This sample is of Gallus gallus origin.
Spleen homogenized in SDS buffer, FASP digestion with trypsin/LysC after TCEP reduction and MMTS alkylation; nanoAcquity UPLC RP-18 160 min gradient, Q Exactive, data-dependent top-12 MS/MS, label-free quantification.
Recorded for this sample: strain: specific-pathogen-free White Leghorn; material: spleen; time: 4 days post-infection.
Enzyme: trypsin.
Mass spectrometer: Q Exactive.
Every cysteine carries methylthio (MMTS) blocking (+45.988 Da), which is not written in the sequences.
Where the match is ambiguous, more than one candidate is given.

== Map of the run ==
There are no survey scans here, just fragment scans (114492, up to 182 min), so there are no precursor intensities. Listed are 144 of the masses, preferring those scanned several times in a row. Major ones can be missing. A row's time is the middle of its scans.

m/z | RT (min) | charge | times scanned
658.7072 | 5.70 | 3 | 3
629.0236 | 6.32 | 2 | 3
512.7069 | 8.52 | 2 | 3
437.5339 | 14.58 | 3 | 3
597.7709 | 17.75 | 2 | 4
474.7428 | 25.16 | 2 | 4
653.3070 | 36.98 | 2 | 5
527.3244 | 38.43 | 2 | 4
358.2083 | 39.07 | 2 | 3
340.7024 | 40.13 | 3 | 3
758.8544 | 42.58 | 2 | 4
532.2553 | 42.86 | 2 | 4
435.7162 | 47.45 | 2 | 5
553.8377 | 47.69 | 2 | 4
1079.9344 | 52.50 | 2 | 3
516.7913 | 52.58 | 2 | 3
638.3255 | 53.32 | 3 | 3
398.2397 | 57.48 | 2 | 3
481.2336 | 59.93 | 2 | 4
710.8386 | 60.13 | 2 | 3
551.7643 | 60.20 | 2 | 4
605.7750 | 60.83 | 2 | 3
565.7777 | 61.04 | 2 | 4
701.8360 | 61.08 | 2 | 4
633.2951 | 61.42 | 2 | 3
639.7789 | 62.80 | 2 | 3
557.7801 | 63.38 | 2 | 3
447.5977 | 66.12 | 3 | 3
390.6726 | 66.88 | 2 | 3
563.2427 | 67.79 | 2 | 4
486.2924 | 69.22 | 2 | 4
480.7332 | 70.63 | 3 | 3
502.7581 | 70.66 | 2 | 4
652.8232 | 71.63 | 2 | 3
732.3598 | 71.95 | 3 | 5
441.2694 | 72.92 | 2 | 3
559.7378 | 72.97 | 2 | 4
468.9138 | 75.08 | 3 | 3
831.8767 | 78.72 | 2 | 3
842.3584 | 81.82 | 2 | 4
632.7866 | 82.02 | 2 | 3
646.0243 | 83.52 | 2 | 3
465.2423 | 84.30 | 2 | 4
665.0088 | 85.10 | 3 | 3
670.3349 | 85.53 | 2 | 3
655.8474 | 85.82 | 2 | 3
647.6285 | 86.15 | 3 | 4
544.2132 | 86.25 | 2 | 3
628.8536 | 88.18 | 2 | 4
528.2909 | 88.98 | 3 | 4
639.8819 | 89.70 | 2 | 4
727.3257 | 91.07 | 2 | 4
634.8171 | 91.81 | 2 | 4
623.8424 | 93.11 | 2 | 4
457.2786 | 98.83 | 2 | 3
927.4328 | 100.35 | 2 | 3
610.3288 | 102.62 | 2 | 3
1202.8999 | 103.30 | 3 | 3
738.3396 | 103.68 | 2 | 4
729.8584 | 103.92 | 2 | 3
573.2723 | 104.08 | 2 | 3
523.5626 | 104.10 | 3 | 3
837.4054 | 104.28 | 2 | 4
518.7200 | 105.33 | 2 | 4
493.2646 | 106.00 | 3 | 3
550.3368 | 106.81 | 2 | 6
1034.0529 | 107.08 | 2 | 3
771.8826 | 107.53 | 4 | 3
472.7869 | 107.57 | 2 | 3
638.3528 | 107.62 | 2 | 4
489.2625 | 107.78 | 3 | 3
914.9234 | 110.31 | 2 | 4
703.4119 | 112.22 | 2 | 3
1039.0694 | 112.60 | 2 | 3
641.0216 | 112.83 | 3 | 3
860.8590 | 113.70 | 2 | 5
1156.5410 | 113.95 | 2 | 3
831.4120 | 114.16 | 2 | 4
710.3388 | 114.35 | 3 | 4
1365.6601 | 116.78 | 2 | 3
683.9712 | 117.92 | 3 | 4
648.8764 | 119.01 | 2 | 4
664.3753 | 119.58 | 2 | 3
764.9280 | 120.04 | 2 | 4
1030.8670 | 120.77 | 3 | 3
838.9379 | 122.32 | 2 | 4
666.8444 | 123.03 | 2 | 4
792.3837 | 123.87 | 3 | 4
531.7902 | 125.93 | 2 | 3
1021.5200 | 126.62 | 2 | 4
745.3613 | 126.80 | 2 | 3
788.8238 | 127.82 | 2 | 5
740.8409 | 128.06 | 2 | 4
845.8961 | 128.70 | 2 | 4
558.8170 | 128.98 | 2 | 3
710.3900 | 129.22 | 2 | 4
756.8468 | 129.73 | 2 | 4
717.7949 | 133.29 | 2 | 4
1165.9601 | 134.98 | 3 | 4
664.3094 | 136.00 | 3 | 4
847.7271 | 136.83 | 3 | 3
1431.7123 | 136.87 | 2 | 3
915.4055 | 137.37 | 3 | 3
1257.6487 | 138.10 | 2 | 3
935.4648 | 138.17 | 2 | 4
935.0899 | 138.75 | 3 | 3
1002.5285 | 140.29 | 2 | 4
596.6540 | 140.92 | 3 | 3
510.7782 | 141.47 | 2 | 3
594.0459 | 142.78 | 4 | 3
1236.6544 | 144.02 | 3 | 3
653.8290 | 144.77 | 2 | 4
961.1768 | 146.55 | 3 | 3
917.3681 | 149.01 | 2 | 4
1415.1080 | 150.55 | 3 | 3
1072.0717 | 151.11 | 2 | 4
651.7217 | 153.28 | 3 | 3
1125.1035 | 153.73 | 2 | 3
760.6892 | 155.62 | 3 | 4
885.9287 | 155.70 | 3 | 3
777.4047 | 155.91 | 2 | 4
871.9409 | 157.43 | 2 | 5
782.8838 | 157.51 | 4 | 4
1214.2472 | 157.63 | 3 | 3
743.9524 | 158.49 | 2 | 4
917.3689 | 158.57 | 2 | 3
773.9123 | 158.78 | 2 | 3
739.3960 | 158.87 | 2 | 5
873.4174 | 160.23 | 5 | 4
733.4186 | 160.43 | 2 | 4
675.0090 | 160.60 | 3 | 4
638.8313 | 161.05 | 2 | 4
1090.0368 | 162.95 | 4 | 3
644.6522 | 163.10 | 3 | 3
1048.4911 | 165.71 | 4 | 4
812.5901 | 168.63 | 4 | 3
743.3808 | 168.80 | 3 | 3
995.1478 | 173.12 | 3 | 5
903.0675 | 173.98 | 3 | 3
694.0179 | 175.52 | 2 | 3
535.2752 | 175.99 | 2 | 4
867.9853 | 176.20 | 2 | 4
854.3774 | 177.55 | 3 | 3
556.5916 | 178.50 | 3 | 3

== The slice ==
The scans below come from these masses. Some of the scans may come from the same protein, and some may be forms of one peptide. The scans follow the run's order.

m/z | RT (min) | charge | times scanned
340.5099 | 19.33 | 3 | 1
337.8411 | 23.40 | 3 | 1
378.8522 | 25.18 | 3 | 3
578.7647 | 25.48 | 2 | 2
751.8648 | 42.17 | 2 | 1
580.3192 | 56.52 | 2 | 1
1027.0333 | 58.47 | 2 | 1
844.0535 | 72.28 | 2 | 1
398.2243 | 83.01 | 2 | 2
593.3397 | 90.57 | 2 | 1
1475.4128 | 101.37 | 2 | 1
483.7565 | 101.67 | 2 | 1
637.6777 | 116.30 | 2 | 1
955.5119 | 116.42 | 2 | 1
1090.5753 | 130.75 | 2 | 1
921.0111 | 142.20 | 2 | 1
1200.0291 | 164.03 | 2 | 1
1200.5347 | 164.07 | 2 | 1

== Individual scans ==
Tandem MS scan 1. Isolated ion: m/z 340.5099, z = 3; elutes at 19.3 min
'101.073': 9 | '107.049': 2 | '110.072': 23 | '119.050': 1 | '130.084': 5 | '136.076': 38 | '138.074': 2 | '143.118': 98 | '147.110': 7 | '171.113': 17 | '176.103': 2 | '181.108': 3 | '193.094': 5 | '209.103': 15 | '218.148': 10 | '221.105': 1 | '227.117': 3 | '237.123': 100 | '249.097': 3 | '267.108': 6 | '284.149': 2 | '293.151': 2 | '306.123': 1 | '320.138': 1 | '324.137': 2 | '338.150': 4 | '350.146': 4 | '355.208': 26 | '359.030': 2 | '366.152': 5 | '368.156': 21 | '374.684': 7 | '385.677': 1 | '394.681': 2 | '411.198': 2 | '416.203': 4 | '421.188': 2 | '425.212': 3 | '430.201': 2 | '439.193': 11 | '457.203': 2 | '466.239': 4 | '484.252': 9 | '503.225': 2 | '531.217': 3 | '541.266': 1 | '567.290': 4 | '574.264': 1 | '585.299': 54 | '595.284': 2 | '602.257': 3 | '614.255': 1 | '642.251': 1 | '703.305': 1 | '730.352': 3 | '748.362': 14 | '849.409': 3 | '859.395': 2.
Hits:
- AVTYTEHAK (confidence 99%)
Source protein: Histone H4 (H4-I, P62801) (or a close relative)
Peak assignments:
a2+: 143.12
y5+: 585.30
imm Y: 136.08
y3+: 355.21
imm H: 110.07
int TEH: 368.16
b2+: 171.11
int HA: 209.10
y6+: 748.36
int TEHA: 439.19
y2+: 218.15
y4+: 484.25
y6++: 374.68
int EH: 267.11
y1-NH3+: 130.08
y7-H2O++: 416.20
y4-H2O+: 466.24
y5-H2O+: 567.29
int TEH-H2O: 350.15
y7+: 849.41
y6-H2O+: 730.35
int EH-H2O: 249.10
y7++: 425.21
int HA-CO: 181.11
int YTEH: 531.22
y5++: 293.15
y5-H2O++: 284.15

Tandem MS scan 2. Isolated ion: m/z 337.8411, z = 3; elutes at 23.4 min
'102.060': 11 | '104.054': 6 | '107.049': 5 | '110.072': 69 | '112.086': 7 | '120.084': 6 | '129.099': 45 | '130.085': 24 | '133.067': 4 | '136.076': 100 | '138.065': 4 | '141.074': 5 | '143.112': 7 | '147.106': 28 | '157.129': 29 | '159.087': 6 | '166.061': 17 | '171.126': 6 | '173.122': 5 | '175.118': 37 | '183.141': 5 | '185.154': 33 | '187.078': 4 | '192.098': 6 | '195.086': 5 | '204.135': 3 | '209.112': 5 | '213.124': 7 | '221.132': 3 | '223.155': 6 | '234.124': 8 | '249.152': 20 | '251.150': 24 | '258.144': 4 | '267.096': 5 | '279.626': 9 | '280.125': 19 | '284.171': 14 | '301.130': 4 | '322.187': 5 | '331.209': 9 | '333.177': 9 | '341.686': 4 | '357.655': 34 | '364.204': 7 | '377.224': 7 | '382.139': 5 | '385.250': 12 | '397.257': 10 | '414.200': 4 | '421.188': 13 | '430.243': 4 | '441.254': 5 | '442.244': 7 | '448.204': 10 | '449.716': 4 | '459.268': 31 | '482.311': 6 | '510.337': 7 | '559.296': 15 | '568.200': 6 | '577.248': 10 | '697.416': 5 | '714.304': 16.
Hits:
- IAIHEN[Deamidated]GEK (confidence 99%)
Source protein: CD48 molecule (CD48, A0A8V1AH64)
Peak assignments:
imm H: 110.07
y6++: 357.66
y1-NH3+: 130.09
y5-H2O++: 280.13
y6+: 714.30
y5+: 577.25
y4+: 448.20
y3+: 333.18
int AIH: 322.19
y8++: 449.72
y7++: 414.20
y2-H2O+: 258.14

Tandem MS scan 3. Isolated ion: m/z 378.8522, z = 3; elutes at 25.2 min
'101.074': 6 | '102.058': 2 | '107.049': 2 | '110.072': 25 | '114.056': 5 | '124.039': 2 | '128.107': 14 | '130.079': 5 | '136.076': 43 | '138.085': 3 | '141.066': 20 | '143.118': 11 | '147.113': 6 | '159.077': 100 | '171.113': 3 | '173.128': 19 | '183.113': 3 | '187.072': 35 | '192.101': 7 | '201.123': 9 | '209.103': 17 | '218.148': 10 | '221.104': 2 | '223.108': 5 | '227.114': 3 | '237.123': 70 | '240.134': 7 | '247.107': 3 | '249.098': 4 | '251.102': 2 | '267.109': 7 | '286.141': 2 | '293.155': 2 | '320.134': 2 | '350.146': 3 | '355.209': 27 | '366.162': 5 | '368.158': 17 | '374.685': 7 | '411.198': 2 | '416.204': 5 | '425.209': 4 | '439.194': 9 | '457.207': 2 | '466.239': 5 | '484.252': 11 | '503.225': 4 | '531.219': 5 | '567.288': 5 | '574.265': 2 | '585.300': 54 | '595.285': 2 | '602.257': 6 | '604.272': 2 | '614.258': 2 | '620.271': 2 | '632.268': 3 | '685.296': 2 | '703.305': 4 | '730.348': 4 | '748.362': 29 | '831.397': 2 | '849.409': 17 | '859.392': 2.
Against scan 1, the neutral mass is about 115.03 Da heavier. Shared peaks include scan 1's y3+, y4+, y5+, y5++, y6+, y6++, y7+ and y7++. Moved by the same mass: that scan's b2+ to 286.14 (b3+ here).
Hits:
- DAVTYTEHAK (confidence 99%)
Source protein: Histone H4 (H4-I, P62801) (or a close relative)
Peak assignments:
a2+: 159.08
y5+: 585.30
imm Y: 136.08
b2+: 187.07
y6+: 748.36
y3+: 355.21
imm H: 110.07
y7+: 849.41
int TEH: 368.16
int HA: 209.10
int AV-CO: 143.12
y4+: 484.25
y2+: 218.15
int TEHA: 439.19
y2-NH3+: 201.12
int EH: 267.11
y6++: 374.69
y1+: 147.11
y7-H2O++: 416.20
y4-H2O+: 466.24
y5-H2O+: 567.29
int YTEH: 531.22
int EH-H2O: 249.10
y7++: 425.21
y6-H2O+: 730.35
int TEH-H2O: 350.15
int AV: 171.11
y5++: 293.16
b3+: 286.14
y7-H2O+: 831.40

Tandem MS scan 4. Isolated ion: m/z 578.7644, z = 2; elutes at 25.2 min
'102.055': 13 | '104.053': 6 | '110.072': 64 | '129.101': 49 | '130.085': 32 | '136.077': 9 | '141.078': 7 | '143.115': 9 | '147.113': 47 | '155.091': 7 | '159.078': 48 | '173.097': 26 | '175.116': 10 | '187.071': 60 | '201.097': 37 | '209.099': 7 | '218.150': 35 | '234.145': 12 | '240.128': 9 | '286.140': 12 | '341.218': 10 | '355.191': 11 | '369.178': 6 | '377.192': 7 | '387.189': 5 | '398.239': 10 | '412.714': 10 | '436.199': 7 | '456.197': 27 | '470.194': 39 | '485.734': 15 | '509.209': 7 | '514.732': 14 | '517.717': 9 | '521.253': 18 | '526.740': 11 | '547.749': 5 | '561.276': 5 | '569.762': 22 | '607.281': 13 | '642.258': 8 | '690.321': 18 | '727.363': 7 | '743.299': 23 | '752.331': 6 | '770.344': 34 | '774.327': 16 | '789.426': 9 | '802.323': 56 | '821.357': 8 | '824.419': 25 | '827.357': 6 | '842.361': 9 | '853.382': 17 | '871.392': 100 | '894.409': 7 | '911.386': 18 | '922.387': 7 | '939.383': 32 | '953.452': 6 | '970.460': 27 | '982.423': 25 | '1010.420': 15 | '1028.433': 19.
Relative to scan 3, the neutral mass is about 21.98 Da heavier. The peaks in common include that scan's b2+, b3+, y1+ and y2+. Moved by the same mass, divided by the ion's charge: scan 3's y5+ to 607.28, y6+ to 770.34, y7+ to 871.39, y7++ to 436.20.
Hits:
- DAVTYTEHAK plus a sodium ion in place of a proton (+21.982 Da), site not determined (confidence 90%)
Source protein: Histone H4 (H4-I, P62801) (or a close relative)
Peak assignments:
y7+: 871.39
imm H: 110.07
b2+: 187.07
b7+: 802.32
y1-H2O+: 129.10
a2+: 159.08
y1+: 147.11
b8++: 470.19
y2+: 218.15
y6+: 770.34
y1-NH3+: 130.09
b8+: 939.38
y8+: 970.46
a9+: 982.42
parent-H2O++: 569.76
a8+: 911.39
y9++: 521.25
y7-H2O+: 853.38
a7+: 774.33
y8++: 485.73
b9+: 1010.42
y5+: 607.28
b3+: 286.14
imm Y: 136.08
y7++: 436.20
y6-H2O+: 752.33
b4-H2O+: 369.18
b4+: 387.19

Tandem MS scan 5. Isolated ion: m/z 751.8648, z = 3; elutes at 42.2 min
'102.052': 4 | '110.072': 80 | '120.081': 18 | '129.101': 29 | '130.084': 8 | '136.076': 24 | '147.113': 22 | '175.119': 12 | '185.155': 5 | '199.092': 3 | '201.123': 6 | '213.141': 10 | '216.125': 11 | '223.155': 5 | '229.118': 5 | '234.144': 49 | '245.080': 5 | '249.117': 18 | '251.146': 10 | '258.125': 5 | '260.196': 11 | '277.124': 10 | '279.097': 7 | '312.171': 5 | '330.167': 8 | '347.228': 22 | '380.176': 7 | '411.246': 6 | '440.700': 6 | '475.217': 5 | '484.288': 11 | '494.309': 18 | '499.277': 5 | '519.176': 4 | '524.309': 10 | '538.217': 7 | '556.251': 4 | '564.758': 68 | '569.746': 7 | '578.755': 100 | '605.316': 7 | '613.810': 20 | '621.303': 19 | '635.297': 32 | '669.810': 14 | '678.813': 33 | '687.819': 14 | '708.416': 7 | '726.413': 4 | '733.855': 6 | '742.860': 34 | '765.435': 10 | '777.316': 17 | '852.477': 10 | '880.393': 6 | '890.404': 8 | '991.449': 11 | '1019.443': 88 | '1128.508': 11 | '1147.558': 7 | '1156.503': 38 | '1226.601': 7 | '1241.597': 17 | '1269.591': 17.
Hits: unidentified

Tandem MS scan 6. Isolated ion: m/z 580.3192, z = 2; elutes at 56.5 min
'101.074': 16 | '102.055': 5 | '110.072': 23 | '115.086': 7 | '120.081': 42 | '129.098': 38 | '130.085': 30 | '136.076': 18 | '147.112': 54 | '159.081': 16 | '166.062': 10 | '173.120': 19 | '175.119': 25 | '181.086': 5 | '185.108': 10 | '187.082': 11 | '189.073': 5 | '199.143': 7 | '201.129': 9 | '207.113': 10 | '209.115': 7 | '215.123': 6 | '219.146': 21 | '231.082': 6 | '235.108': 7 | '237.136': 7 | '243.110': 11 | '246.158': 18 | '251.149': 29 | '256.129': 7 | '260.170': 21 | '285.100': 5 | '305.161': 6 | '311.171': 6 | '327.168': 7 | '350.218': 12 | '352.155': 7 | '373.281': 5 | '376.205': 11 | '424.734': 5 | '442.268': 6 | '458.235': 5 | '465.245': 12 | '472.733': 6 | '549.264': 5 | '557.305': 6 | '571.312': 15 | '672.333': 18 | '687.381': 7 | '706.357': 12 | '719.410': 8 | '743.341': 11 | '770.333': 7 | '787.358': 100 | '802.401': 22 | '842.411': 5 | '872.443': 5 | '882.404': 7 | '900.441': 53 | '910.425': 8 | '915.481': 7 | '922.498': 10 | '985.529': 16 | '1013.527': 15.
Hits:
- REATVDDLIK (confidence 99%)
Source protein: DNA damage-binding protein 1 (DDB1, Q805F9)
Peak assignments:
b7+: 787.36
y1+: 147.11
b8+: 900.44
y1-NH3+: 130.09
b6+: 672.33
y9-H2O+: 985.53
parent-H2O++: 571.31
b9+: 1013.53
b7-NH3+: 770.33
b5+: 557.31
imm E: 102.06
b4+: 458.24
y3+: 373.28
a8+: 872.44

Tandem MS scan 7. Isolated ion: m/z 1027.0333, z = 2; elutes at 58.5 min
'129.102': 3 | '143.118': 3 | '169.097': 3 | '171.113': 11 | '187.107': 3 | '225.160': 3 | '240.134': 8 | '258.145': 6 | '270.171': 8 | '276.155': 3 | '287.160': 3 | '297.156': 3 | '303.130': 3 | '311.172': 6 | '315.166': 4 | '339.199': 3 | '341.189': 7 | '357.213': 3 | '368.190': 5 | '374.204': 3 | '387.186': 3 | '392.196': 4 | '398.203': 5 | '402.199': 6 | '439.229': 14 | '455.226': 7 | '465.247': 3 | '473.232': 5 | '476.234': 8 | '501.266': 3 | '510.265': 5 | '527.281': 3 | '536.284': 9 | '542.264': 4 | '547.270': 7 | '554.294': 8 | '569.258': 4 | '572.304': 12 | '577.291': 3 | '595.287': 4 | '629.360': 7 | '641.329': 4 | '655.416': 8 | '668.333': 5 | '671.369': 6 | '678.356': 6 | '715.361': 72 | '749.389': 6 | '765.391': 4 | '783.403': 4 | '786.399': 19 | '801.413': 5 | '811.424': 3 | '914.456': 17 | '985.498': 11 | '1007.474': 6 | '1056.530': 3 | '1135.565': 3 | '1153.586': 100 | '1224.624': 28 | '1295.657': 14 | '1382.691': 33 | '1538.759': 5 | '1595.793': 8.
Hits: unknown

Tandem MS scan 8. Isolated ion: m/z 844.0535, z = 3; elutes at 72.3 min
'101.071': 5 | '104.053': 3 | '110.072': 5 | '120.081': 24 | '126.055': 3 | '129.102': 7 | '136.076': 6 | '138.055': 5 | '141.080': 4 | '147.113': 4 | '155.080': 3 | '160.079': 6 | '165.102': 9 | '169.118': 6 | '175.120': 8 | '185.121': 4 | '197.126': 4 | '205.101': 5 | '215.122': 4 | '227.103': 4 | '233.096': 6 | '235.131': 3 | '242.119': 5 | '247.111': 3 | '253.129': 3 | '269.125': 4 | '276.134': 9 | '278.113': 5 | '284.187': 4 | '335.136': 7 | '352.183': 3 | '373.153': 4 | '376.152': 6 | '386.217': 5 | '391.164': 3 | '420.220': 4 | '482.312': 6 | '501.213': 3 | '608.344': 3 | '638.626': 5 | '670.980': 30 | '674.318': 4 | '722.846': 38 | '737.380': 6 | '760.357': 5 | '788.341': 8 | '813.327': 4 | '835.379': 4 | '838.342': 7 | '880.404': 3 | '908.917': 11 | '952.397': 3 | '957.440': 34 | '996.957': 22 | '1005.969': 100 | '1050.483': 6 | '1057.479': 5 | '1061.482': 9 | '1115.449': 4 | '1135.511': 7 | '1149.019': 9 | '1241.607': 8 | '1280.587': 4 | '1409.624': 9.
Hits:
- MTGTQPPGAIGYENYYDREPNR as its M+1 isotope (confidence 90%)
Source protein: Proline-serine-threonine phosphatase-interacting protein 1 (PSTPIP1, A0A8V0ZQB3)
Peak assignments:
y17++: 1005.97
y16++: 957.44
y17-H2O++: 996.96
y15++: 908.92
y20++: 1149.02
y18-NH3++: 1061.48
y12++: 788.34
y1+: 175.12
b2+: 233.10
imm Y: 136.08
a2+: 205.10
y3+: 386.22
imm Q: 101.07
int NY: 278.11
int EP: 227.10
b4-H2O+: 373.15
imm M: 104.05
y14++: 880.40
b5-H2O+: 501.21
b4+: 391.16
int PG: 155.08

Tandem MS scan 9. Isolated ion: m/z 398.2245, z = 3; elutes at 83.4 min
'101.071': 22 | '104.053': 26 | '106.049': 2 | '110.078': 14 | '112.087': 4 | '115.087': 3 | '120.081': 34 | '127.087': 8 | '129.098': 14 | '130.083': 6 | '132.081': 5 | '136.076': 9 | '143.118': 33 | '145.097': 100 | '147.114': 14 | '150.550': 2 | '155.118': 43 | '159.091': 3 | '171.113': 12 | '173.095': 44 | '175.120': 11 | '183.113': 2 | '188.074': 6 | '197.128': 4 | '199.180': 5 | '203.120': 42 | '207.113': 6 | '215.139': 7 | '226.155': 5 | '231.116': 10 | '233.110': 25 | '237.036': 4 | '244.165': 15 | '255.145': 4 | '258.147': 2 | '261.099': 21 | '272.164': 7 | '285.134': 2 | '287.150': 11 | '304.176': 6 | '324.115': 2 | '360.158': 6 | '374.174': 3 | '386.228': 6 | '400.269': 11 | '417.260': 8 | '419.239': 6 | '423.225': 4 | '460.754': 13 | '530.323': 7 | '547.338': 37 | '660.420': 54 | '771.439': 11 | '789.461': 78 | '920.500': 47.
Hits:
- TAVMELFRPK as its M+1 isotope (confidence 99%)
Source protein: DNA damage-binding protein 1 (DDB1, Q805F9)
Peak assignments:
a2+: 145.10
y6+: 789.46
y5+: 660.42
y7+: 920.50
b2+: 173.10
int VM-CO: 203.12
y4+: 547.34
imm F: 120.08
int AV-CO: 143.12
imm M: 104.05
y2+: 244.17
y1+: 147.11
y7++: 460.75
int AV: 171.11
y3+: 400.27
y6-H2O+: 771.44
int VM: 231.12
int LFR: 417.26
b3+: 272.16
y6-H2O++: 386.23
int VME: 360.16
int FR: 304.18
y2-H2O+: 226.16
imm R-NH3: 112.09
int MEL: 374.17

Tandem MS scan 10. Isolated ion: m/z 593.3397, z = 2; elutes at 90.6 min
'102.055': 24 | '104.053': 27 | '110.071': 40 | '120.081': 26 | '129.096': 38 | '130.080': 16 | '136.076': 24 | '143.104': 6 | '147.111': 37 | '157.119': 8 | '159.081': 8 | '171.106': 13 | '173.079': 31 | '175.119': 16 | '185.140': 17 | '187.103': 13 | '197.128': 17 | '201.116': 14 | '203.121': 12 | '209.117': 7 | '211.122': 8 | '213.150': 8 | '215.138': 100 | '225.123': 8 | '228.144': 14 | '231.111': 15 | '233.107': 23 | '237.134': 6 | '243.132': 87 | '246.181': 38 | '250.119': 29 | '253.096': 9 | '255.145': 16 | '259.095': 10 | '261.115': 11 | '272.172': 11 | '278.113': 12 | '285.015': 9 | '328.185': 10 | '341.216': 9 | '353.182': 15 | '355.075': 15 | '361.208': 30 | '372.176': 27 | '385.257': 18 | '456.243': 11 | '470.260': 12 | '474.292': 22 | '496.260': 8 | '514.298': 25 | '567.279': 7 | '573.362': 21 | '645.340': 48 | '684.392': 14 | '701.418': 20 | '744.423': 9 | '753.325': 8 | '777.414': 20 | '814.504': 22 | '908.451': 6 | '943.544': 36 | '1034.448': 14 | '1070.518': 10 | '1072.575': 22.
Hits:
- LEELQVIDVK (confidence 99%)
Source protein: DNA damage-binding protein 1 (DDB1, Q805F9)
Peak assignments:
a2+: 215.14
b2+: 243.13
y2+: 246.18
y1+: 147.11
y8+: 943.54
y3+: 361.21
b3+: 372.18
imm E: 102.06
y7+: 814.50
y4+: 474.29
y9+: 1072.58
y5+: 573.36
y6+: 701.42
y6-NH3+: 684.39
int ELQV: 470.26
int QVID: 456.24
int VID: 328.19
int LQV: 341.22
b2-H2O+: 225.12

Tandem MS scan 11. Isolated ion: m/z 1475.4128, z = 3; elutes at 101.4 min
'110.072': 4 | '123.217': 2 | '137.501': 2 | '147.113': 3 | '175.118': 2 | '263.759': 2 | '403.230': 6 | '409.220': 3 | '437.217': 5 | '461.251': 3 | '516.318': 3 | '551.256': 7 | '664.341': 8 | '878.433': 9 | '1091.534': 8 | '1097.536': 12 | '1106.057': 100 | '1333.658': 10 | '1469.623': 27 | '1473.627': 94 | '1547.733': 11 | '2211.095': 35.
Hits:
- RLYDEYGVQGWAIVQFLGDAVFIPAGAPHQVHNLYSCIK as its M+3 isotope (confidence 50%)
- VMVDTLVEQEIRTSVVTTEEVEELPREYLETNWTTER (confidence 10%)
- RLYDEYGVQGWAIVQFLGDAVFIPAGAPHQVHN[Deamidated]LYSCIK as its M+2 isotope (confidence 5%)
Source protein: Lysine-specific demethylase (KDM3B, A0A8V0YN65), if the peptide is right
Peak assignments under the best match:
b19++: 1106.06
b19+: 2211.10
b19-NH3++: 1097.54
imm H: 110.07
y1+: 147.11

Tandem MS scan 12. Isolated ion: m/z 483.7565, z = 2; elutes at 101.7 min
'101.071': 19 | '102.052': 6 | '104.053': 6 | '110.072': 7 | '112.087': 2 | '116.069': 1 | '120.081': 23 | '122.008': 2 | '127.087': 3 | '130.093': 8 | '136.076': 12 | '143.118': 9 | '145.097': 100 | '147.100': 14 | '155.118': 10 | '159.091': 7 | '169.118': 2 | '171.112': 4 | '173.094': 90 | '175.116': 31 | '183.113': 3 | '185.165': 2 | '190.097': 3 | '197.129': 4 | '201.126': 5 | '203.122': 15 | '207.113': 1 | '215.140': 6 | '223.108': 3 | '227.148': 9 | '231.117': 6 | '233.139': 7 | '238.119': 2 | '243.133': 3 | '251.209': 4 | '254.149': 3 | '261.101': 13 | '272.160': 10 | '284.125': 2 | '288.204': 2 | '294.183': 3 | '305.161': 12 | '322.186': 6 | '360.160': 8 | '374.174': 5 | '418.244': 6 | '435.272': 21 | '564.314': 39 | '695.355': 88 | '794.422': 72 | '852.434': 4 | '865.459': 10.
Hits:
- TAVMELFR (confidence 99%)
Source protein: DNA damage-binding protein 1 (DDB1, Q805F9)
Peak assignments:
a2+: 145.10
b2+: 173.09
y5+: 695.36
y6+: 794.42
y4+: 564.31
y1+: 175.12
imm F: 120.08
y3+: 435.27
int VM-CO: 203.12
y2-NH3+: 305.16
b3+: 272.16
y7+: 865.46
int AV-CO: 143.12
int VME: 360.16
int VM: 231.12
imm M: 104.05
y2+: 322.19
y3-NH3+: 418.24
int EL-CO: 215.14
int MEL: 374.17
int AV: 171.11
int EL: 243.13
b3-H2O+: 254.15
imm R-NH3: 112.09

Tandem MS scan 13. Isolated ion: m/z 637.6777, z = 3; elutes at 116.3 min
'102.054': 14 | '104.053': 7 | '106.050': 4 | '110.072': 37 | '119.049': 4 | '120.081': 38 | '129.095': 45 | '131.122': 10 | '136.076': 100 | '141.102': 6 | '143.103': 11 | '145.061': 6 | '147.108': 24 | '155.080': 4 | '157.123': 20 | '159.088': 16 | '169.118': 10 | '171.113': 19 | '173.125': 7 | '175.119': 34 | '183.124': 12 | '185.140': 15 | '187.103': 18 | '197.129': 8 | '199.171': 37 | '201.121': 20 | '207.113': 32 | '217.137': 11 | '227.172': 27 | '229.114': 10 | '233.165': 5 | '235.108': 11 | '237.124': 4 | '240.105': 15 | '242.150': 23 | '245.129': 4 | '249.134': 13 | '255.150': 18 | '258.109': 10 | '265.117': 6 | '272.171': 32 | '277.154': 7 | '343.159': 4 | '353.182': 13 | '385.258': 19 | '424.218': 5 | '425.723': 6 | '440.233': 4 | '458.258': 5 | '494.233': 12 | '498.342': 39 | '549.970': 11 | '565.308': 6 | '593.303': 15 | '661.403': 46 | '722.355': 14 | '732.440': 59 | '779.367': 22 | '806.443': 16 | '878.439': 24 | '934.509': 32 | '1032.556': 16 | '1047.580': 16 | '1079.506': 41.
Hits:
- DLQHVEGVSGGVAYLIPR as its M+1 isotope (confidence 99%)
Source protein: CD48 molecule (CD48, A0A8V1AH64)
Peak assignments:
imm Y: 136.08
y6+: 732.44
y5+: 661.40
b11+: 1079.51
y4+: 498.34
imm H: 110.07
y1+: 175.12
y2+: 272.17
int AY-CO: 207.11
b8+: 878.44
int LQ: 242.15
b7+: 779.37
a2+: 201.12
y3+: 385.26
int VA: 171.11
y2-NH3+: 255.15
b5+: 593.30
imm E: 102.05
b6+: 722.36
b4+: 494.23
int AY: 235.11
int YL: 277.15
a5+: 565.31
int SG: 145.06

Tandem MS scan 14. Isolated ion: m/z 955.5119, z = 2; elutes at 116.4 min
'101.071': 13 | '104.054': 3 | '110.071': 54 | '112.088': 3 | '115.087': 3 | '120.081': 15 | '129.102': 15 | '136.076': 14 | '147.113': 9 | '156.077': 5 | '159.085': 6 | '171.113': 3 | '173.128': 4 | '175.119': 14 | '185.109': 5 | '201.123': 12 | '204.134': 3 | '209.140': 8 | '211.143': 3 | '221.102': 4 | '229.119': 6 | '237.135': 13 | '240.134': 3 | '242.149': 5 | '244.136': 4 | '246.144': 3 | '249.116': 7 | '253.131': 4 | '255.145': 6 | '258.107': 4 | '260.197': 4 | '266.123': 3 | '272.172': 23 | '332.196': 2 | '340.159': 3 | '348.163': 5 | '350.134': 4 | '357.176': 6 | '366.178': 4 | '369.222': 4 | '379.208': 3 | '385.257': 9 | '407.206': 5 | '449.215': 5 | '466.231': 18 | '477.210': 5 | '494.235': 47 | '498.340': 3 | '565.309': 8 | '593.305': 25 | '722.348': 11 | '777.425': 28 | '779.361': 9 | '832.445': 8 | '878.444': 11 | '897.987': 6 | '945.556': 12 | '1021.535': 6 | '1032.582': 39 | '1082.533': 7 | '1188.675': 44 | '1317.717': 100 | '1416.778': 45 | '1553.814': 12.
Hits:
- DLQHVEGVSGGVAYLIPR (confidence 99%)
Source protein: CD48 molecule (CD48, A0A8V1AH64)
Peak assignments:
y13+: 1317.72
imm H: 110.07
b4+: 494.24
y14+: 1416.78
y12+: 1188.68
y10+: 1032.58
y15++: 777.43
b5+: 593.31
y2+: 272.17
y1+: 175.12
imm Y: 136.08
imm Q: 101.07
int HV: 237.14
a2+: 201.12
y9+: 945.56
b6+: 722.35
b8+: 878.44
y3+: 385.26
b7+: 779.36
int HV-CO: 209.14
y16-H2O++: 832.45
a5+: 565.31
b3+: 357.18
b2+: 229.12
y17++: 897.99
y2-NH3+: 255.15
b4-NH3+: 477.21
int LQ: 242.15
int HVE: 366.18
int QH: 266.12
y4+: 498.34
imm R-NH3: 112.09
int IP: 211.14
int LQH: 379.21
int VA: 171.11

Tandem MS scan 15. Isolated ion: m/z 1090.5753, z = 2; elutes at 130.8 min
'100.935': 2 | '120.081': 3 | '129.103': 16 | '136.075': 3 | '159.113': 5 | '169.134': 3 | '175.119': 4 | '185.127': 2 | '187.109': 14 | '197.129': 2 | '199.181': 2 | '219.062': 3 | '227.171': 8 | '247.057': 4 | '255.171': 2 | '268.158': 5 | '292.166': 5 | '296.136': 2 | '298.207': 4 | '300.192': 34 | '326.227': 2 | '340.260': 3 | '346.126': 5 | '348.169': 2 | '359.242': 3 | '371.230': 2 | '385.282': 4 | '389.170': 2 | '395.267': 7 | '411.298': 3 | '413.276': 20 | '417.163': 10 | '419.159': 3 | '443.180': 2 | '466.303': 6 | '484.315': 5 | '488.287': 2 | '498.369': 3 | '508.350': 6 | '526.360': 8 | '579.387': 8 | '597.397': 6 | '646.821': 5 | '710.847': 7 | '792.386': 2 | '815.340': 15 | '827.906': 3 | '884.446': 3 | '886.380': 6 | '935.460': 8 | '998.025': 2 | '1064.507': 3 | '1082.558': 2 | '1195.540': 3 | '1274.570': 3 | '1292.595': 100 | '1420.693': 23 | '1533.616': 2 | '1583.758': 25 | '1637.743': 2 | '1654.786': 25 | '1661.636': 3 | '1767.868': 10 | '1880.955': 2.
Hits:
- SVLLLAYKPMEGNFEEIAR (confidence 99%)
Source protein: DNA damage-binding protein 1 (DDB1, Q805F9)
Peak assignments:
y11+: 1292.60
b3+: 300.19
y14+: 1654.79
y13+: 1583.76
y12+: 1420.69
b4+: 413.28
b2+: 187.11
y15+: 1767.87
b5+: 526.36
b6-H2O+: 579.39
y8+: 935.46
b4-H2O+: 395.27
y12++: 710.85
b5-H2O+: 508.35
b6+: 597.40
a2+: 159.11
int YK: 292.17
y1+: 175.12
a4+: 385.28
int LLL: 340.26
y14++: 827.91
y10+: 1195.54
y15++: 884.45
imm Y: 136.08
y11-H2O+: 1274.57
y9+: 1064.51
a5+: 498.37
int LLLA: 411.30
imm F: 120.08
y3+: 359.24
y16+: 1880.96
y4+: 488.29
y14-NH3+: 1637.74
int LA: 185.13
y13++: 792.39

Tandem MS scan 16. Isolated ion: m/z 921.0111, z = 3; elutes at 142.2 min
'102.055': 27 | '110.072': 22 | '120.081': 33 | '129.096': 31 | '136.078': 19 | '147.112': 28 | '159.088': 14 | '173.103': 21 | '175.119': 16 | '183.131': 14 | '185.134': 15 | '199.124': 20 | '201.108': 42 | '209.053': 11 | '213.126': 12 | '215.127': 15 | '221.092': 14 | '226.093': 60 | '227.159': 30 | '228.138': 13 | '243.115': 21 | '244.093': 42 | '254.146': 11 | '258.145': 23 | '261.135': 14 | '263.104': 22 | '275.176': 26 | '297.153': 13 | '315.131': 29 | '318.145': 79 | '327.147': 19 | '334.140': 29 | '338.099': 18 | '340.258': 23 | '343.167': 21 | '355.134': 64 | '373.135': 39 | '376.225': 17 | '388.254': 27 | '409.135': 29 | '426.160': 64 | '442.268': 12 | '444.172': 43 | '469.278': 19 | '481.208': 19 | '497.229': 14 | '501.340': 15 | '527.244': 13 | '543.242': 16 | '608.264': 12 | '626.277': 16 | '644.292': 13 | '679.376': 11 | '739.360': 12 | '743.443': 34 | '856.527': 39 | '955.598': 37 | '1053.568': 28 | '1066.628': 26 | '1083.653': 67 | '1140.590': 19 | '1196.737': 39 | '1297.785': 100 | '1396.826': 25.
Hits: no reliable match

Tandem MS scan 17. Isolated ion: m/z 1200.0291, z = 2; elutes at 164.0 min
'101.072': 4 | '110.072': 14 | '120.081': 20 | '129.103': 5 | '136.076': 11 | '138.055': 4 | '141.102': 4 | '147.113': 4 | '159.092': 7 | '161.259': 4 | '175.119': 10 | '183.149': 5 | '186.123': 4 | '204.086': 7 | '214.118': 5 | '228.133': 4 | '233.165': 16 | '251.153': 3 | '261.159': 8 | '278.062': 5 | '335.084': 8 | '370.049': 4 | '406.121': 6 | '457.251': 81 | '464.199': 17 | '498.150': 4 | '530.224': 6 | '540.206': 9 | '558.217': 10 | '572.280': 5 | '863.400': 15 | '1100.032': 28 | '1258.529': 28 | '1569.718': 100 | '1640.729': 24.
Hits:
- FLYGCQAPTICFVYQDPQGR as its M+1 isotope (confidence 90%)
Source protein: DNA damage-binding protein 1 (DDB1, Q805F9)
Peak assignments:
y13+: 1569.72
y4+: 457.25
y10+: 1258.53
imm F: 120.08
a2+: 233.17
y7+: 863.40
imm Y: 136.08
y1+: 175.12
int GCQ: 335.08
b2+: 261.16
int GCQA: 406.12
int CQ: 278.06
y5+: 572.28
int YGCQ: 498.15
imm Q: 101.07

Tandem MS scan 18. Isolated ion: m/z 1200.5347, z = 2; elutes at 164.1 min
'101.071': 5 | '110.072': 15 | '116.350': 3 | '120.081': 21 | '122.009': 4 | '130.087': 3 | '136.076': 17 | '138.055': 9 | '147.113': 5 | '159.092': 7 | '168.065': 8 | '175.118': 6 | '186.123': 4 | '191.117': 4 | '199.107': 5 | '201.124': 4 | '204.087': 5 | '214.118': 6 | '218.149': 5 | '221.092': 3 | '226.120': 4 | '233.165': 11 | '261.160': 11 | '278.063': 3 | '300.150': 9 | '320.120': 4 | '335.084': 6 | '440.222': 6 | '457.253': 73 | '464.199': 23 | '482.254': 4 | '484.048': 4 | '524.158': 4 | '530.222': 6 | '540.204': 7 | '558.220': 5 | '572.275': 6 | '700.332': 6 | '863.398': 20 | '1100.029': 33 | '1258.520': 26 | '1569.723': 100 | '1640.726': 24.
Hits:
- FLYGCQAPTICFVYQDPQGR as its M+2 isotope (confidence 90%)
Source protein: DNA damage-binding protein 1 (DDB1, Q805F9)
Peak assignments:
y13+: 1569.72
y4+: 457.25
y10+: 1258.52
y14+: 1640.73
imm F: 120.08
y7+: 863.40
imm Y: 136.08
a2+: 233.17
b2+: 261.16
y1+: 175.12
int GCQ: 335.08
y6+: 700.33
y5+: 572.28
y4-NH3+: 440.22
imm Q: 101.07
int PT: 199.11
int PQ: 226.12
int CQ: 278.06
int YG: 221.09

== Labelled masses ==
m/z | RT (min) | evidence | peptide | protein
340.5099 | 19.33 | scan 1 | AVTYTEHAK | H4-I (or a close relative)
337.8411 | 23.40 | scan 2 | IAIHEN[Deamidated]GEK | CD48
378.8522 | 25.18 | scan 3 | DAVTYTEHAK | H4-I (or a close relative)
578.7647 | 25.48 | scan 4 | DAVTYTEHAK, carrying a sodium ion in place of a proton (+21.982 Da) at an undetermined site | H4-I (or a close relative)
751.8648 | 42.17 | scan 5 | unknown | -
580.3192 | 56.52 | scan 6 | REATVDDLIK | DDB1
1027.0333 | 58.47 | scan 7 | unknown | -
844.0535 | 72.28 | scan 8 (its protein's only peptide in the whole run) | MTGTQPPGAIGYENYYDREPNR as its M+1 isotope | PSTPIP1 (rests on one peptide)
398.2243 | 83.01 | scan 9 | TAVMELFRPK as its M+1 isotope | DDB1
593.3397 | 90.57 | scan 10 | LEELQVIDVK | DDB1
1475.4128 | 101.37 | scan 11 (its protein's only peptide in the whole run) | RLYDEYGVQGWAIVQFLGDAVFIPAGAPHQVHNLYSCIK as its M+3 isotope (uncertain) | KDM3B, if the peptide is right (rests on one peptide)
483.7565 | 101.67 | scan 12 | TAVMELFR | DDB1
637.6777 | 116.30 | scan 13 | DLQHVEGVSGGVAYLIPR as its M+1 isotope | CD48
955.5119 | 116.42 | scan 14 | DLQHVEGVSGGVAYLIPR | CD48
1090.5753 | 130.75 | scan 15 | SVLLLAYKPMEGNFEEIAR | DDB1
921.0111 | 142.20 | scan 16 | unknown | -
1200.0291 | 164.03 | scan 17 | FLYGCQAPTICFVYQDPQGR as its M+1 isotope | DDB1
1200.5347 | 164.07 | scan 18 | FLYGCQAPTICFVYQDPQGR as its M+2 isotope | DDB1

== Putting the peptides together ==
- Scans 1, 3 and 4: 2 peptides of Histone H4 (H4-I, P62801). These scans cover residues 69-78 of its 103 residues. Each could also come from a close relative.
- Scans 2, 13 and 14: 2 peptides of CD48 molecule (CD48, A0A8V1AH64). These scans cover residues 80-97 and 115-123 of its 292 residues.
- Scans 6, 9, 10, 12, 15, 17 and 18: 6 peptides of DNA damage-binding protein 1 (DDB1, Q805F9). These scans cover residues 61-70, 159-188, 929-947 and 1122-1131 of its 1140 residues.